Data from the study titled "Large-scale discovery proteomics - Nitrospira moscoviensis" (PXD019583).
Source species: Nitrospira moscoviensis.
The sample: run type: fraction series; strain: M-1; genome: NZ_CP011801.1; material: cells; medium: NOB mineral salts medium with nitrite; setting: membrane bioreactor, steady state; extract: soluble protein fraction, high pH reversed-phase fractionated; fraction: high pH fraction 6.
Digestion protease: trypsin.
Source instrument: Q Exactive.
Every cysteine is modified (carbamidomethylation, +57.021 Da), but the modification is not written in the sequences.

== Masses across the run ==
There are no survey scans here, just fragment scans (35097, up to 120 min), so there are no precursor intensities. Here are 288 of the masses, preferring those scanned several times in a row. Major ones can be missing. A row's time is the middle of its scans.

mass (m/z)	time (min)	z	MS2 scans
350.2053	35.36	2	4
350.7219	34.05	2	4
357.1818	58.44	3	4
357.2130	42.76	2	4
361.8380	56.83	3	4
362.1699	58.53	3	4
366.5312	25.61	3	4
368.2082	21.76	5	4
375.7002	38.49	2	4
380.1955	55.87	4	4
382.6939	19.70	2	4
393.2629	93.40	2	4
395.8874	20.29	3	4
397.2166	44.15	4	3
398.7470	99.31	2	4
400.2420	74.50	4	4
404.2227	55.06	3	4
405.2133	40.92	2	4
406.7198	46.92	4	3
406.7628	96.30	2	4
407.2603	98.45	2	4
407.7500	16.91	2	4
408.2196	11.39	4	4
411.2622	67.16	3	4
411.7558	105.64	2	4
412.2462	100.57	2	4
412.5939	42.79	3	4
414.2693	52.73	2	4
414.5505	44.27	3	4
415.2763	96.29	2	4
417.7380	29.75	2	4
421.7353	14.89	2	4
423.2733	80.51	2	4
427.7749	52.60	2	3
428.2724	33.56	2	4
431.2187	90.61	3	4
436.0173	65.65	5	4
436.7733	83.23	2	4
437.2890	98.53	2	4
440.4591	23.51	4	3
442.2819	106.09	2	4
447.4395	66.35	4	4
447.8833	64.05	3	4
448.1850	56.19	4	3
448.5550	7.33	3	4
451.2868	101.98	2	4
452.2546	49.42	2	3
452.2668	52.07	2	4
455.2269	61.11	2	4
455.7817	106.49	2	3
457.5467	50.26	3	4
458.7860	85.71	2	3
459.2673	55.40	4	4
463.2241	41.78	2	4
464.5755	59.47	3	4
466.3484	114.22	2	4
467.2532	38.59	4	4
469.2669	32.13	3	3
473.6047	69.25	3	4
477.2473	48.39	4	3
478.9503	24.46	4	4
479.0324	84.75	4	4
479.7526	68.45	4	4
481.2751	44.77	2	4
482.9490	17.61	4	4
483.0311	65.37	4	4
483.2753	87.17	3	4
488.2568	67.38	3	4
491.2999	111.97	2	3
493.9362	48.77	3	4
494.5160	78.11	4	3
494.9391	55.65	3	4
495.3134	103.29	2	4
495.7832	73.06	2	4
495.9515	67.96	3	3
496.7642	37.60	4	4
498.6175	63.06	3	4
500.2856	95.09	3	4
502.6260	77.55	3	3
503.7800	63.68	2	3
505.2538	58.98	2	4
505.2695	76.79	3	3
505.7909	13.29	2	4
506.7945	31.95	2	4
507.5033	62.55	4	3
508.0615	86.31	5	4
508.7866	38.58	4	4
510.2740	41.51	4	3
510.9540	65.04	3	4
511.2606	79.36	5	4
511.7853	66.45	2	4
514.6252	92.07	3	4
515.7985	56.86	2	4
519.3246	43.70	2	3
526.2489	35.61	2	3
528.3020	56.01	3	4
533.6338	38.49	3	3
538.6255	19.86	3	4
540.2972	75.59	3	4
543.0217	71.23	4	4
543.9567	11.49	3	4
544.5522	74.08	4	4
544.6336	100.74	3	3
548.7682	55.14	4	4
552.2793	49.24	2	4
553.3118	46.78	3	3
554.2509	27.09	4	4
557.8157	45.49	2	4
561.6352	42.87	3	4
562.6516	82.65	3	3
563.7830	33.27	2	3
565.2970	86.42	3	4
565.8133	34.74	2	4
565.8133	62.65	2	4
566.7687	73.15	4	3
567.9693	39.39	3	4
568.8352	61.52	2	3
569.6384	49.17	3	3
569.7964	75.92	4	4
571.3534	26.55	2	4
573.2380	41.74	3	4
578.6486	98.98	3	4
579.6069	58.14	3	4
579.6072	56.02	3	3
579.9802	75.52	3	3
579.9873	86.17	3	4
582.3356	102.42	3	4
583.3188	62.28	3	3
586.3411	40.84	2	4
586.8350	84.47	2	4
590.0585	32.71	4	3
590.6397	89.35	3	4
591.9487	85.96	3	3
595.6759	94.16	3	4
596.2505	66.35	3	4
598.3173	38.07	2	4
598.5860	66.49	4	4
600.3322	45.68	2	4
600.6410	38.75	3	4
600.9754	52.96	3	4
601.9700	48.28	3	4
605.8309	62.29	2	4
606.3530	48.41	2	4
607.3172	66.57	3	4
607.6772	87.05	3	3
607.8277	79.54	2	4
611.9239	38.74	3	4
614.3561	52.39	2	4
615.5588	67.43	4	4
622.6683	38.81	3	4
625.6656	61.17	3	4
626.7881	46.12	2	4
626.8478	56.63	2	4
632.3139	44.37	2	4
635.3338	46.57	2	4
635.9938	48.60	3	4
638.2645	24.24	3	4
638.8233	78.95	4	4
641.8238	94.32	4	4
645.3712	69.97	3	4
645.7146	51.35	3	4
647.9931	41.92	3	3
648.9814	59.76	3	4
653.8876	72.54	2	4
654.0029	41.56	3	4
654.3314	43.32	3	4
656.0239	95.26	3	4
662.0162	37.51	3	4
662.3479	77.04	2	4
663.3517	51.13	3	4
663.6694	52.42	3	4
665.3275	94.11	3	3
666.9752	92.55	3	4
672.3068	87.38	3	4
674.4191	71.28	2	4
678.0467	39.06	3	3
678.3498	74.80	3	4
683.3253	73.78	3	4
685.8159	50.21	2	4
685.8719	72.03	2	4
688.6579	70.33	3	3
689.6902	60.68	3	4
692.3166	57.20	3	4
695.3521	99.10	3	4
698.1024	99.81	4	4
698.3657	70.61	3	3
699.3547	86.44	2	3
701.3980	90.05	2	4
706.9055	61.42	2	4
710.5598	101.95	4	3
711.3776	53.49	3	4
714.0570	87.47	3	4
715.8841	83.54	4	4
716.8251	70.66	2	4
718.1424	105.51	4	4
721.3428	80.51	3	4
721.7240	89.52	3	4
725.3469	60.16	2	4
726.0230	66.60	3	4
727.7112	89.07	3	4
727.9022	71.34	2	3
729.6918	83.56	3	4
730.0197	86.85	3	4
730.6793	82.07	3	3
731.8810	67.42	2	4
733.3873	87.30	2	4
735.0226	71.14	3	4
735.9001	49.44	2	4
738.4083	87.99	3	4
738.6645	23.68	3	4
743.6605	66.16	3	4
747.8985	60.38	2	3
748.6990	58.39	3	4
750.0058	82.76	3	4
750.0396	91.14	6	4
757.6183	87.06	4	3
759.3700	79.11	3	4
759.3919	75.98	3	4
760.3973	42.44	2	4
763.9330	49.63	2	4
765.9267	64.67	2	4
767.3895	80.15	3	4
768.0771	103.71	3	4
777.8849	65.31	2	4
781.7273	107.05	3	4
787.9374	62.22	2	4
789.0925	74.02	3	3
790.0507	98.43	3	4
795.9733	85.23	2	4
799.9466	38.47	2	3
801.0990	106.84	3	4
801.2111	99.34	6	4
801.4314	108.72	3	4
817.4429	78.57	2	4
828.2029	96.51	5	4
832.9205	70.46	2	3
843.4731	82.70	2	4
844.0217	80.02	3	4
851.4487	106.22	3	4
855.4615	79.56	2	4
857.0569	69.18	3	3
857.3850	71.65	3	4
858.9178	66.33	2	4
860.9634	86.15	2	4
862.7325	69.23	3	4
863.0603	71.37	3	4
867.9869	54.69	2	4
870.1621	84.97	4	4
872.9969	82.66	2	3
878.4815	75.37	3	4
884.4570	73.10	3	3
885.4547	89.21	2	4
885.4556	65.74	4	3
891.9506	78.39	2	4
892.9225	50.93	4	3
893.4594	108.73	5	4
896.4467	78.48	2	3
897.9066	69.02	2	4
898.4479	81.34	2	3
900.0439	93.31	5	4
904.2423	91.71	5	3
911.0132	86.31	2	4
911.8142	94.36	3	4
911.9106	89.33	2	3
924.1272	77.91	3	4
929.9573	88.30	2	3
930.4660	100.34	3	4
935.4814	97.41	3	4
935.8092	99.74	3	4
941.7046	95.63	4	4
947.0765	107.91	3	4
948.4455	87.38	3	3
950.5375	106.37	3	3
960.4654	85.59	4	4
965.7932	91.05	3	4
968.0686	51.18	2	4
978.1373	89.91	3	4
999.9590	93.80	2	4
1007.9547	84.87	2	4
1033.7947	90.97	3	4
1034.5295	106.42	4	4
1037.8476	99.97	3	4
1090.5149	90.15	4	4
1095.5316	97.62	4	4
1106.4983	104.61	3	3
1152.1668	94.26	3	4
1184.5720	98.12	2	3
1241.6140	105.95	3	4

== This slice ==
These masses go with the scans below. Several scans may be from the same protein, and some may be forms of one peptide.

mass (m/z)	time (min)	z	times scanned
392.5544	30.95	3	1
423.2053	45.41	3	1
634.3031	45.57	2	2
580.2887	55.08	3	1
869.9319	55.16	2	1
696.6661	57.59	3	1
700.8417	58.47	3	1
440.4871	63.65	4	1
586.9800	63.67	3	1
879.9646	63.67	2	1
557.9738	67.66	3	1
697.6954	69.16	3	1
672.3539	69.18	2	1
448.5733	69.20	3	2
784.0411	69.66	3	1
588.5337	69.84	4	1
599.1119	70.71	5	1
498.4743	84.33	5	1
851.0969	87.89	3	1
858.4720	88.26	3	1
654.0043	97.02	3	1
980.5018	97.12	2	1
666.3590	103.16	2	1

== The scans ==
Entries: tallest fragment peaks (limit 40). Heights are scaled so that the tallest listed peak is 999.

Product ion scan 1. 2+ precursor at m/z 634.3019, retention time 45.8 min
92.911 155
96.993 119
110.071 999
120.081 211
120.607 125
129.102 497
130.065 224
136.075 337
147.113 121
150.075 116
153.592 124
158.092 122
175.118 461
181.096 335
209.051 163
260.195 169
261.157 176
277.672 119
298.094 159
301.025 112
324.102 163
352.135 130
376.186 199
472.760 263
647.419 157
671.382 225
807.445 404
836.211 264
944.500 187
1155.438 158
Identified fragments: 110.071 (Imm-H); 120.081 (Imm-F); 136.075 (Imm-Y); 158.092 (y1-NH3); 175.118 (y1); 261.157 (internal-LF); 298.094 (internal-CH); 324.102 (b2); 472.760 (y7 2+); 647.419 (y5); 807.445 (y6); 944.500 (y7)
Best hit: YCHCLLFVR (probable)

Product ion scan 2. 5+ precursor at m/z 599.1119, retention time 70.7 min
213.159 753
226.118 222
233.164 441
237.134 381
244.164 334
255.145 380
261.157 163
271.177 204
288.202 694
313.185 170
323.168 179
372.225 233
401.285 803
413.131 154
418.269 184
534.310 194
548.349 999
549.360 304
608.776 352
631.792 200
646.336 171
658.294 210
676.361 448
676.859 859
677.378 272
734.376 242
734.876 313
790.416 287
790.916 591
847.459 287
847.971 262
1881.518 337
Identified fragments: 213.159 (b2); 271.177 (y2-NH3); 288.202 (y2); 313.185 (internal-VVN); 401.285 (y3); 548.349 (y4); 608.776 (b10 2+); 847.459 (y7-H2O)
Best hit: VIVHPECHEDVVNKADLIGSTEFIIR as its M+1 isotope (uncertain)

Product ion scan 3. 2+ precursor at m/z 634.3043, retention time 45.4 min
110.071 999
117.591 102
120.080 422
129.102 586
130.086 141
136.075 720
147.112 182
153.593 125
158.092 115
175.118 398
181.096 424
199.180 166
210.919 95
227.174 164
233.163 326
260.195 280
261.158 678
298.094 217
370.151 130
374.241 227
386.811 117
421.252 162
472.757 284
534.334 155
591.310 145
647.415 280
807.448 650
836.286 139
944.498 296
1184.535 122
The same precursor as scan 1 and at about the same time. Shared peaks include that scan's y1, y5, y6, y7 and y7 2+.
Identified fragments: 110.071 (Imm-H); 120.080 (Imm-F); 136.075 (Imm-Y); 158.092 (y1-NH3); 175.118 (y1); 199.180 (internal-LL-CO); 227.174 (internal-LL); 233.163 (internal-LF-CO); 261.158 (internal-LF); 298.094 (internal-CH); 374.241 (internal-LLF); 421.252 (y3); 472.757 (y7 2+); 534.334 (y4); 647.415 (y5); 807.448 (y6); 944.498 (y7)
Best hit: YCHCLLFVR (secure)

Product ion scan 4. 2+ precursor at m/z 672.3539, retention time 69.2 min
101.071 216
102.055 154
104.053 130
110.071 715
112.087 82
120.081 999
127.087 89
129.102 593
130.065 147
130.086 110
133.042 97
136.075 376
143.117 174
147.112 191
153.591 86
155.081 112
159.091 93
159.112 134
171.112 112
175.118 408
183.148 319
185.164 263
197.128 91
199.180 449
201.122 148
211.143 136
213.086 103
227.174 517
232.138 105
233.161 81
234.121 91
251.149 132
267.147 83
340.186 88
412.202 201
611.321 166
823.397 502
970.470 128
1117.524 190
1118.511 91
Identified fragments: 102.055 (Imm-E); 110.071 (Imm-H); 112.087 (Imm-R-NH3); 120.081 (Imm-F); 143.117 (internal-LG-CO); 171.112 (internal-LG); 175.118 (y1); 199.180 (a2); 213.086 (internal-PD); 227.174 (b2); 232.138 (y2); 251.149 (internal-HL); 412.202 (y7 2+); 611.321 (y5); 823.397 (y7); 970.470 (y8); 1117.524 (y9)
Best hit: ILFFPDEHLGR (secure)

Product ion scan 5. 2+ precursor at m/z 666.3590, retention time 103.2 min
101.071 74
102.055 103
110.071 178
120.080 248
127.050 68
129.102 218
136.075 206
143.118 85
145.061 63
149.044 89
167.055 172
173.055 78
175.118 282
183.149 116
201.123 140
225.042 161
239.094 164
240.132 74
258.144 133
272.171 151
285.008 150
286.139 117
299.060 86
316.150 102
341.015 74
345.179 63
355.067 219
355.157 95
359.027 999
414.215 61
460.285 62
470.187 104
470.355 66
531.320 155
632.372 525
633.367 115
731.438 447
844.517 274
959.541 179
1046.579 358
Identified fragments: no ion series assigned
Best hit: no confident match

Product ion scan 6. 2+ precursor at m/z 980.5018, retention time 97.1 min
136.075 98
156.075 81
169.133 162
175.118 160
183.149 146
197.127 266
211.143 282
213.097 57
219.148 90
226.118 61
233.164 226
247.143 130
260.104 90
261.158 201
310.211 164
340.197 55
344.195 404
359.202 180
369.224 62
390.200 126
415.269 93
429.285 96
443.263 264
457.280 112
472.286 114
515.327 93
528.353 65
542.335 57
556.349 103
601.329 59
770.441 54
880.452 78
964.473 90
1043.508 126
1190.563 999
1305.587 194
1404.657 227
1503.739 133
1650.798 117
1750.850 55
Identified fragments: 169.133 (internal-PV-CO); 175.118 (y1); 183.149 (a2); 197.127 (internal-PV); 211.143 (b2); 219.148 (internal-VF-CO); 247.143 (internal-VF); 310.211 (b3); 344.195 (internal-PVF); 359.202 (y3); 429.285 (a4); 443.263 (internal-PVFV); 457.280 (b4); 472.286 (y4); 528.353 (a5); 542.335 (internal-PVFVV); 556.349 (b5); 601.329 (y5); 770.441 (b7); 964.473 (y8); 1190.563 (y10); 1305.587 (y11); 1404.657 (y12); 1503.739 (y13); 1650.798 (y14)
Best hit: IPVFVVDPESFEEIPSR (secure)

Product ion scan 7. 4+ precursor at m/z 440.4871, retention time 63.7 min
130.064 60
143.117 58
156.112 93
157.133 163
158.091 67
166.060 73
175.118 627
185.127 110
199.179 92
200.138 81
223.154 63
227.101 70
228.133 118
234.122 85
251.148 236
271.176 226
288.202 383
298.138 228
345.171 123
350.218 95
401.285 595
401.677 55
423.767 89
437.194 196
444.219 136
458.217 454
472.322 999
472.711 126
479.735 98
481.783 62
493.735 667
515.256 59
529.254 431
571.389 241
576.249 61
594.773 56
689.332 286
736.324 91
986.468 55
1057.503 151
Identified fragments: 157.133 (internal-AL-CO); 158.091 (y1-NH3); 175.118 (y1); 185.127 (internal-AL); 223.154 (a2); 227.101 (internal-PE); 251.148 (b2); 271.176 (y2-NH3); 288.202 (y2); 298.138 (internal-PEA); 345.171 (b6 2+); 350.218 (b3); 401.285 (y3); 458.217 (b8 2+); 472.322 (y4); 493.735 (b9 2+); 529.254 (b10 2+); 571.389 (y5); 594.773 (b11 2+); 689.332 (b6); 986.468 (b9); 1057.503 (b10)
Best hit: LHVSHDPEAAMVALIR (secure)

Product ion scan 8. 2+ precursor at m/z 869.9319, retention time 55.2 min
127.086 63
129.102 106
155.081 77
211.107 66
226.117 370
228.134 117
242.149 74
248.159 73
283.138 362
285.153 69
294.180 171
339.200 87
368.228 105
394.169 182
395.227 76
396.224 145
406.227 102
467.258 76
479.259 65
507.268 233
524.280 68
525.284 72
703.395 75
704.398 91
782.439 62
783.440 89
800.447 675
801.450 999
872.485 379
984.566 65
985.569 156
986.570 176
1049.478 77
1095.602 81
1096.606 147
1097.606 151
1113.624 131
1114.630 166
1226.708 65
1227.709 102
Identified fragments: 1049.478 (y10)
Best hit: TKPTYVGGMLEMANAR (uncertain)

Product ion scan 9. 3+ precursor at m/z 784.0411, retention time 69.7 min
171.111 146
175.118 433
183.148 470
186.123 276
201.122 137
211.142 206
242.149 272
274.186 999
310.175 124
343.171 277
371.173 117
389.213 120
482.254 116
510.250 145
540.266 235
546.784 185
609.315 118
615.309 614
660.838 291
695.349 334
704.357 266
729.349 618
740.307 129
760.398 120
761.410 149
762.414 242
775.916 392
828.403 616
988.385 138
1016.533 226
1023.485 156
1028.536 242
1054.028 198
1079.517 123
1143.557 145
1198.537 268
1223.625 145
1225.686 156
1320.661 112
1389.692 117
Identified fragments: 171.111 (b2); 242.149 (b3); 310.175 (y2); 482.254 (a5); 510.250 (b5); 609.315 (b6); 988.385 (y7); 1023.485 (b10); 1198.537 (y9)
Best hit: GLAMHVDELGKPLCPCNFYK as its M+1 isotope (probable)

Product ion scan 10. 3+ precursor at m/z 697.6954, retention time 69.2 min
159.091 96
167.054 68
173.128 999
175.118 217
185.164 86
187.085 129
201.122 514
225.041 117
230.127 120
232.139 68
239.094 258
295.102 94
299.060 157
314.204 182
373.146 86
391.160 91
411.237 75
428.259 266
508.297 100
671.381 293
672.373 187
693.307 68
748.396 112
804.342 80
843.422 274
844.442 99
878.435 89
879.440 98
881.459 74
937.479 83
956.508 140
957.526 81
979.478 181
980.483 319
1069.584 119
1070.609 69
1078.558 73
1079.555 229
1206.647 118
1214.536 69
Identified fragments: no ion series assigned
Best hit: unknown

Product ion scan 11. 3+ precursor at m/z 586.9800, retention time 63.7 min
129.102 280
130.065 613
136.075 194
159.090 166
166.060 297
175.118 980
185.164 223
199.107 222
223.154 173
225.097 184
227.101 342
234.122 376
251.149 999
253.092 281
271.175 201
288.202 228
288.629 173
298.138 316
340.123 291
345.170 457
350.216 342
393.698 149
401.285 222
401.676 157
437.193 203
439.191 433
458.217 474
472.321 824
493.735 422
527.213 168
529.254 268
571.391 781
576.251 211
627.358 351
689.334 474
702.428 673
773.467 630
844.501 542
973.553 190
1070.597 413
Same neutral mass as scan 7, in a different charge state and at about the same time. Recurring here: that scan's b8 2+, b9 2+, b10 2+, y1, y2, y3, y4 and y5.
Identified fragments: 175.118 (y1); 199.107 (internal-PE-CO); 223.154 (a2); 225.097 (internal-SH); 227.101 (internal-PE); 251.149 (b2); 253.092 (internal-HD); 271.175 (y2-NH3); 288.202 (y2); 298.138 (internal-PEA); 340.123 (internal-SHD); 345.170 (b6 2+); 350.216 (b3); 393.698 (b7 2+); 401.285 (y3); 439.191 (internal-VSHD); 458.217 (b8 2+); 472.321 (y4); 493.735 (b9 2+); 529.254 (b10 2+); 571.391 (y5); 689.334 (b6); 702.428 (y6); 773.467 (y7); 844.501 (y8); 973.553 (y9); 1070.597 (y10)
Best hit: LHVSHDPEAAMVALIR (secure)

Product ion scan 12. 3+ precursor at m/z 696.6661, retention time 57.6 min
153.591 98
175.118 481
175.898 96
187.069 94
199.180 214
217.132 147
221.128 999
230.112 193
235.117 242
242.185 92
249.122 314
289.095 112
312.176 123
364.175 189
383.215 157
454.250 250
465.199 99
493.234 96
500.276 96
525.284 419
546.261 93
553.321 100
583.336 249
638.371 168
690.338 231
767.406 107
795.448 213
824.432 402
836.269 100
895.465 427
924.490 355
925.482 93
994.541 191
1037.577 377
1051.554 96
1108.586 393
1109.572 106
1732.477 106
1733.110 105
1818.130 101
Identified fragments: 175.118 (y1); 187.069 (internal-GE); 221.128 (a2); 249.122 (b2); 289.095 (internal-GCA); 312.176 (y2); 383.215 (y3); 454.250 (y4); 465.199 (b4); 525.284 (y5); 546.261 (b5-H2O); 638.371 (y6); 767.406 (y7); 824.432 (y8); 895.465 (y9); 994.541 (y10); 1051.554 (y11); 1108.586 (y12)
Best hit: TFTDVGCAQGGVAGEIAAAHR (secure)

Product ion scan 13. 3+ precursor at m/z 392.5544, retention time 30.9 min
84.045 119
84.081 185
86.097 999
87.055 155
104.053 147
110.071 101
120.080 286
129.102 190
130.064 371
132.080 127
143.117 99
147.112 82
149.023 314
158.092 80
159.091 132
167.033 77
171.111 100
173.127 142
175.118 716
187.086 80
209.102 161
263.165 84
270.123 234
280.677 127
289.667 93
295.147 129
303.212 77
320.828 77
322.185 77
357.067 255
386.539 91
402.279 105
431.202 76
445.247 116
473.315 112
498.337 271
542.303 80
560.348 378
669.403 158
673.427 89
Identified fragments: 84.045 (Imm-Q-NH3); 84.081 (Imm-K-NH3); 86.097 (Imm-L/I); 158.092 (y1-NH3); 159.091 (Imm-W); 175.118 (y1); 280.677 (y5 2+); 303.212 (y2); 402.279 (y3); 473.315 (y4); 560.348 (y5); 673.427 (y6)
Best hit: QWTSLSAVKR (secure)

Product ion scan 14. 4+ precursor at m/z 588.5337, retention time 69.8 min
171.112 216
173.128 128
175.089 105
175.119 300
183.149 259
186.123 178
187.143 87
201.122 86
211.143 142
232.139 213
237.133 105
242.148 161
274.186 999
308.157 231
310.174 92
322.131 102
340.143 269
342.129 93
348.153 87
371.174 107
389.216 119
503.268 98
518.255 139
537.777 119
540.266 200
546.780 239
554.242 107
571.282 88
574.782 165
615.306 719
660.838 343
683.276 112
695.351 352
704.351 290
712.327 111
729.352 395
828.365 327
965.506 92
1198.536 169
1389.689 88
Identified fragments: 171.112 (b2); 242.148 (b3); 310.174 (y2); 540.266 (b15 3+); 571.282 (y4); 828.365 (y6); 1198.536 (y9)
Best hit: GLAMHVDELGKPLCPCNFYK as its M+2 isotope (probable)

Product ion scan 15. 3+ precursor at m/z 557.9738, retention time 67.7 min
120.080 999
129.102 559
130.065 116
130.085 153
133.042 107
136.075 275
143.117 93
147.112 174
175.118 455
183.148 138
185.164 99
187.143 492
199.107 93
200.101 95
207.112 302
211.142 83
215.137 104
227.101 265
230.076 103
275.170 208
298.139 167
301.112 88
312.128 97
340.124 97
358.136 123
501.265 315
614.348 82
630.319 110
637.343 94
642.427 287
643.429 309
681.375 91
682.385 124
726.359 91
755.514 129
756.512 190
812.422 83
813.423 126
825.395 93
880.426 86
Identified fragments: 120.080 (Imm-F); 129.102 (y1-H2O); 130.085 (y1-NH3); 133.042 (Imm-C(cam)); 147.112 (y1); 275.170 (y3); 298.139 (internal-PEA); 501.265 (y5); 614.348 (y6)
Best hit: LKPEALCFVLPEAGK (probable)

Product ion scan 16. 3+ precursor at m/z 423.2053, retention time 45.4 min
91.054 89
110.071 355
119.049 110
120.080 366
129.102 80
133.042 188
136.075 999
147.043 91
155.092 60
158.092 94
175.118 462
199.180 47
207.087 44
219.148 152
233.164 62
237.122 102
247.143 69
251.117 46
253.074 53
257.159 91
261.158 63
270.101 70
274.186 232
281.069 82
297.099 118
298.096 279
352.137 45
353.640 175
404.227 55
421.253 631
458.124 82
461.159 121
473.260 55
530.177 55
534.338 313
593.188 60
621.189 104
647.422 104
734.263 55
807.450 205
The same neutral mass as scan 3, in a different charge state and at about the same time. The peaks in common include scan 3's y1, y3, y4, y5 and y6.
Identified fragments: 110.071 (Imm-H); 120.080 (Imm-F); 133.042 (Imm-C(cam)); 136.075 (Imm-Y); 158.092 (y1-NH3); 175.118 (y1); 219.148 (internal-FV-CO); 233.164 (internal-LF-CO); 247.143 (internal-FV); 257.159 (y2-NH3); 261.158 (internal-LF); 270.101 (internal-CH-CO); 274.186 (y2); 298.096 (internal-CH); 404.227 (y6 2+); 421.253 (y3); 458.124 (internal-CHC); 461.159 (b3); 534.338 (y4); 621.189 (b4); 647.422 (y5); 734.263 (b5); 807.450 (y6)
Best hit: YCHCLLFVR (secure)

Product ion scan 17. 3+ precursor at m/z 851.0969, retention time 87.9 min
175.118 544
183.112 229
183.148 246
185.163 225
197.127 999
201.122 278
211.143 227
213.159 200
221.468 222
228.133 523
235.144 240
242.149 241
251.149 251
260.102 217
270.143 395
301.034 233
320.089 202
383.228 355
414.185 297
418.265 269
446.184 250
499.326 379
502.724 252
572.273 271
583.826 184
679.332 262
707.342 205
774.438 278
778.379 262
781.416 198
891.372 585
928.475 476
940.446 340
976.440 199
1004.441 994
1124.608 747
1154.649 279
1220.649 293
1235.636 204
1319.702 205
Identified fragments: 201.122 (y4-NH3 2+); 251.149 (b2); 320.089 (internal-GM[Oxidation]D); 418.265 (y4); 446.184 (b8 2+); 502.724 (b9 2+); 572.273 (b5); 707.342 (internal-PVFEAY); 774.438 (y14 2+); 781.416 (y7); 891.372 (b8); 928.475 (y8); 940.446 (b9-CH4SO); 1004.441 (b9); 1124.608 (y10); 1235.636 (y11-NH3)
Best hit: HLTGYGM[Oxidation]DLPVVQPVFEAYAISK (probable)

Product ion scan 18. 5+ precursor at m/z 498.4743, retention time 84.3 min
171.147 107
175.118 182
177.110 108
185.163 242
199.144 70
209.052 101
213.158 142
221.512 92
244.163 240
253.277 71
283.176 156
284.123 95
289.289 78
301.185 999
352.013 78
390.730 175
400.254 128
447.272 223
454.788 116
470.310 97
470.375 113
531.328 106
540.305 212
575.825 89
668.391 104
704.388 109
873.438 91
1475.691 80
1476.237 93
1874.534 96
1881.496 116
Identified fragments: 175.118 (y1); 185.163 (a2); 213.158 (b2); 284.123 (internal-DPA); 390.730 (y7 2+); 447.272 (y8 2+); 540.305 (y10 2+); 575.825 (y11 2+); 704.388 (y13 2+)
Best hit: LVLDPADVKEWAAADLLAHAGRR as its M+1 isotope (probable)

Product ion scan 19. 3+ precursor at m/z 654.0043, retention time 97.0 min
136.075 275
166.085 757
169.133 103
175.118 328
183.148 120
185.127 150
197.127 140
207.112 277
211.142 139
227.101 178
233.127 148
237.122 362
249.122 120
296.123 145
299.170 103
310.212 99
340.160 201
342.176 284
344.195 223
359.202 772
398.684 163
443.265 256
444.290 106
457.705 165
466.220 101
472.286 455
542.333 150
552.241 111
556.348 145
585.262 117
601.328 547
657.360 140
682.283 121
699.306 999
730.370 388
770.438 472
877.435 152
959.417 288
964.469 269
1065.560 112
The same neutral mass as scan 6, at another charge and at about the same time. Recurring here: that scan's b3, b5, b7, y1, y3, y4, y5 and y8.
Identified fragments: 169.133 (internal-PV-CO); 175.118 (y1); 183.148 (a2); 197.127 (internal-PV); 211.142 (b2); 227.101 (internal-PE); 310.212 (b3); 342.176 (y3-NH3); 344.195 (internal-PVF); 359.202 (y3); 443.265 (internal-PVFV); 472.286 (y4); 542.333 (internal-PVFVV); 556.348 (b5); 601.328 (y5); 657.360 (internal-PVFVVD); 730.370 (y6); 770.438 (b7); 877.435 (y7); 964.469 (y8); 1065.560 (b10-H2O)
Best hit: IPVFVVDPESFEEIPSR (secure)

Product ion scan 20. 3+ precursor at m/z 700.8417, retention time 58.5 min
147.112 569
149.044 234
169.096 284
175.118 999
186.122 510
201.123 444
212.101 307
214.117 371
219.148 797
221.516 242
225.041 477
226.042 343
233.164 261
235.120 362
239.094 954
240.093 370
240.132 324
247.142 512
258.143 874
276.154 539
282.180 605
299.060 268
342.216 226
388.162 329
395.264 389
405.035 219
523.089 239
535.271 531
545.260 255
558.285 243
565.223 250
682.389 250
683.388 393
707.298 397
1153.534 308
Identified fragments: no ion series assigned
Best hit: no peptide assigned

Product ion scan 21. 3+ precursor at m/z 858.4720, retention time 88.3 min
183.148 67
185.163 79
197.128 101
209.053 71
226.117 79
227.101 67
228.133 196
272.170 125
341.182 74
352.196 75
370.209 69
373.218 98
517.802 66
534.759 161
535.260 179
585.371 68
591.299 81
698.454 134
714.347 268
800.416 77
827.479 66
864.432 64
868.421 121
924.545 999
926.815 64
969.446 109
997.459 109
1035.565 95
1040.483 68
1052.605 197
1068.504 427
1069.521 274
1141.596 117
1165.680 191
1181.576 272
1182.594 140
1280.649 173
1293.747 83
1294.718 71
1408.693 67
Identified fragments: 226.117 (internal-QP); 227.101 (internal-PE); 228.133 (internal-VQ); 272.170 (y2); 370.209 (internal-QLQ); 373.218 (y3); 517.802 (y9-H2O 2+); 534.759 (b10 2+); 535.260 (b10 2+ M+1); 585.371 (y5); 591.299 (b11 2+); 698.454 (y6); 868.421 (b8); 924.545 (y8); 997.459 (b9); 1035.565 (y9-NH3); 1052.605 (y9); 1068.504 (b10); 1165.680 (y10); 1181.576 (b11); 1280.649 (b12); 1293.747 (y11)
Best hit: VAYSHPNVEAIVQLQPELVLTPR (secure)

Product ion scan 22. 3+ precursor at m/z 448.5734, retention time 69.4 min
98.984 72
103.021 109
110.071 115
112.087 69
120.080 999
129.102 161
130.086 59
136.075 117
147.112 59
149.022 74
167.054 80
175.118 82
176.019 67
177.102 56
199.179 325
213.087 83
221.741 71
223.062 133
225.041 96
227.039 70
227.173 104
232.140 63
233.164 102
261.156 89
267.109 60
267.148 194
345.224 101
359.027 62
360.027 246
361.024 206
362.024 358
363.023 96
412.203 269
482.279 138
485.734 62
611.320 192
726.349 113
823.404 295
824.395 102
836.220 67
Same neutral mass as scan 4, at another charge and at about the same time. The peaks in common include scan 4's b2, y1, y2, y5, y7 and y7 2+.
Identified fragments: 110.071 (Imm-H); 112.087 (Imm-R-NH3); 120.080 (Imm-F); 175.118 (y1); 199.179 (a2); 213.087 (internal-PD); 227.173 (b2); 232.140 (y2); 233.164 (internal-LF-CO); 261.156 (internal-LF); 267.109 (internal-EH); 345.224 (y3); 412.203 (y7 2+); 482.279 (y4); 485.734 (y8 2+); 611.320 (y5); 726.349 (y6); 823.404 (y7)
Best hit: ILFFPDEHLGR (secure)

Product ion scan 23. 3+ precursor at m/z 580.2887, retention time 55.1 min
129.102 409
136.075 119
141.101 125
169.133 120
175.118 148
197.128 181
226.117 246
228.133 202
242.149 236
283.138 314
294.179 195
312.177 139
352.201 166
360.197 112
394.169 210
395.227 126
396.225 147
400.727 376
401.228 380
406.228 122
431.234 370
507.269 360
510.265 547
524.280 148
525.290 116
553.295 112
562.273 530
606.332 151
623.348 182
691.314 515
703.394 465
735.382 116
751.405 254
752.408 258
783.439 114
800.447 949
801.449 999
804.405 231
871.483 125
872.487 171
Identified fragments: 136.075 (Imm-Y); 175.118 (y1); 360.197 (y3); 431.234 (y4); 562.273 (y5); 691.314 (y6); 804.405 (y7)
Best hit: TKPTYVGGMLEMANAR (probable)
Probable second peptide in the scan: VQGPQIQIAPPVTSATK, charge 3, m/z 578.99; its peaks: 228.133 (b2); 406.228 (y4); 510.265 (b5); 623.348 (b6); 703.394 (y7); 751.405 (b7); 800.447 (y8); 871.483 (y9)

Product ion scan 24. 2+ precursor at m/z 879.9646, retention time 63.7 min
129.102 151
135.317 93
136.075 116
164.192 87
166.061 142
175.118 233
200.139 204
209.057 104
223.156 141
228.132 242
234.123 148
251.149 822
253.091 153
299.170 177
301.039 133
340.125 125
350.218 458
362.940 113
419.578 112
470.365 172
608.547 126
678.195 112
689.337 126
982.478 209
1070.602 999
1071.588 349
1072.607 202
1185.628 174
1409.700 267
Same neutral mass as scan 11, at another charge and at about the same time. Recurring here: scan 11's b2, b3, b6, y1 and y10.
Identified fragments: 175.118 (y1); 223.156 (a2); 251.149 (b2); 253.091 (internal-HD); 340.125 (internal-SHD); 350.218 (b3); 689.337 (b6); 1070.602 (y10); 1185.628 (y11); 1409.700 (y13)
Best hit: LHVSHDPEAAMVALIR (probable)

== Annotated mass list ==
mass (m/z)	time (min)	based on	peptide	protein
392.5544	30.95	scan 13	QWTSLSAVKR	Putative Vitamin B12 import system, periplasmic binding protein BtuF (A0A0K2GCB6)
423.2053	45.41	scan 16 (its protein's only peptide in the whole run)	YCHCLLFVR	ferredoxin:thioredoxin reductase (A0A0K2GHM2) (rests on one peptide)
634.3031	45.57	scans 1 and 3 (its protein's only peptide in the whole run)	YCHCLLFVR	ferredoxin:thioredoxin reductase (A0A0K2GHM2) (rests on one peptide)
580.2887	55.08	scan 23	TKPTYVGGMLEMANAR	tcmO
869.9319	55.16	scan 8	TKPTYVGGMLEMANAR (uncertain)	tcmO, if the peptide is right
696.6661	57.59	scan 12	TFTDVGCAQGGVAGEIAAAHR	tcmO
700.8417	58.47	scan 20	unlabelled	-
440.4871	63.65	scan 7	LHVSHDPEAAMVALIR	Csm6 6H domain-containing protein (A0A0K2GJ71)
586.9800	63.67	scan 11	LHVSHDPEAAMVALIR	Csm6 6H domain-containing protein (A0A0K2GJ71)
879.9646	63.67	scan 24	LHVSHDPEAAMVALIR	Csm6 6H domain-containing protein (A0A0K2GJ71)
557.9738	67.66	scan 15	LKPEALCFVLPEAGK	Csm6 6H domain-containing protein (A0A0K2GJ71)
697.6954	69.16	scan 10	unlabelled	-
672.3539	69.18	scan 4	ILFFPDEHLGR	nadA
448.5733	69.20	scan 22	ILFFPDEHLGR	nadA
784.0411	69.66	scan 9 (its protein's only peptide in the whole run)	GLAMHVDELGKPLCPCNFYK as its M+1 isotope	ferredoxin:thioredoxin reductase (A0A0K2GHM2) (rests on one peptide)
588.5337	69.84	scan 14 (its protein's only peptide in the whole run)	GLAMHVDELGKPLCPCNFYK as its M+2 isotope	ferredoxin:thioredoxin reductase (A0A0K2GHM2) (rests on one peptide)
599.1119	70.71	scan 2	VIVHPECHEDVVNKADLIGSTEFIIR as its M+1 isotope (uncertain)	nadA, if the peptide is right
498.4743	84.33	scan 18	LVLDPADVKEWAAADLLAHAGRR as its M+1 isotope	Csm6 6H domain-containing protein (A0A0K2GJ71)
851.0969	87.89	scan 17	HLTGYGM[Oxidation]DLPVVQPVFEAYAISK	tcmO
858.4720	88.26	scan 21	VAYSHPNVEAIVQLQPELVLTPR	Putative Vitamin B12 import system, periplasmic binding protein BtuF (A0A0K2GCB6)
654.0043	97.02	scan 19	IPVFVVDPESFEEIPSR	Putative Vitamin B12 import system, periplasmic binding protein BtuF (A0A0K2GCB6)
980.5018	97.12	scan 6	IPVFVVDPESFEEIPSR	Putative Vitamin B12 import system, periplasmic binding protein BtuF (A0A0K2GCB6)
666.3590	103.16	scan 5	unlabelled	-

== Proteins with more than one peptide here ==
- Scans 1, 3, 9, 14 and 16: 2 peptides of ferredoxin:thioredoxin reductase (NITMOv2_4069, A0A0K2GHM2). These scans cover residues 40-59 and 82-90 of its 137 residues.
- Scans 6, 13, 19 and 21: 3 peptides of Putative Vitamin B12 import system, periplasmic binding protein BtuF (NITMOv2_1827, A0A0K2GCB6). These scans cover residues 79-101, 117-133 and 247-256 of its 290 residues.
- Scans 7, 11, 15, 18 and 24: 3 peptides of Csm6 6H domain-containing protein (NITMOv2_4618, A0A0K2GJ71). These scans cover residues 28-42 and 255-293 of its 418 residues.
- Scans 12, 17 and 23: 3 peptides of Tetracenomycin polyketide synthesis 8-O-methyl transferase TcmO (tcmO, A0A0K2GC41). These scans cover residues 90-105 and 172-215 of its 337 residues. Scan 8 may belong here too.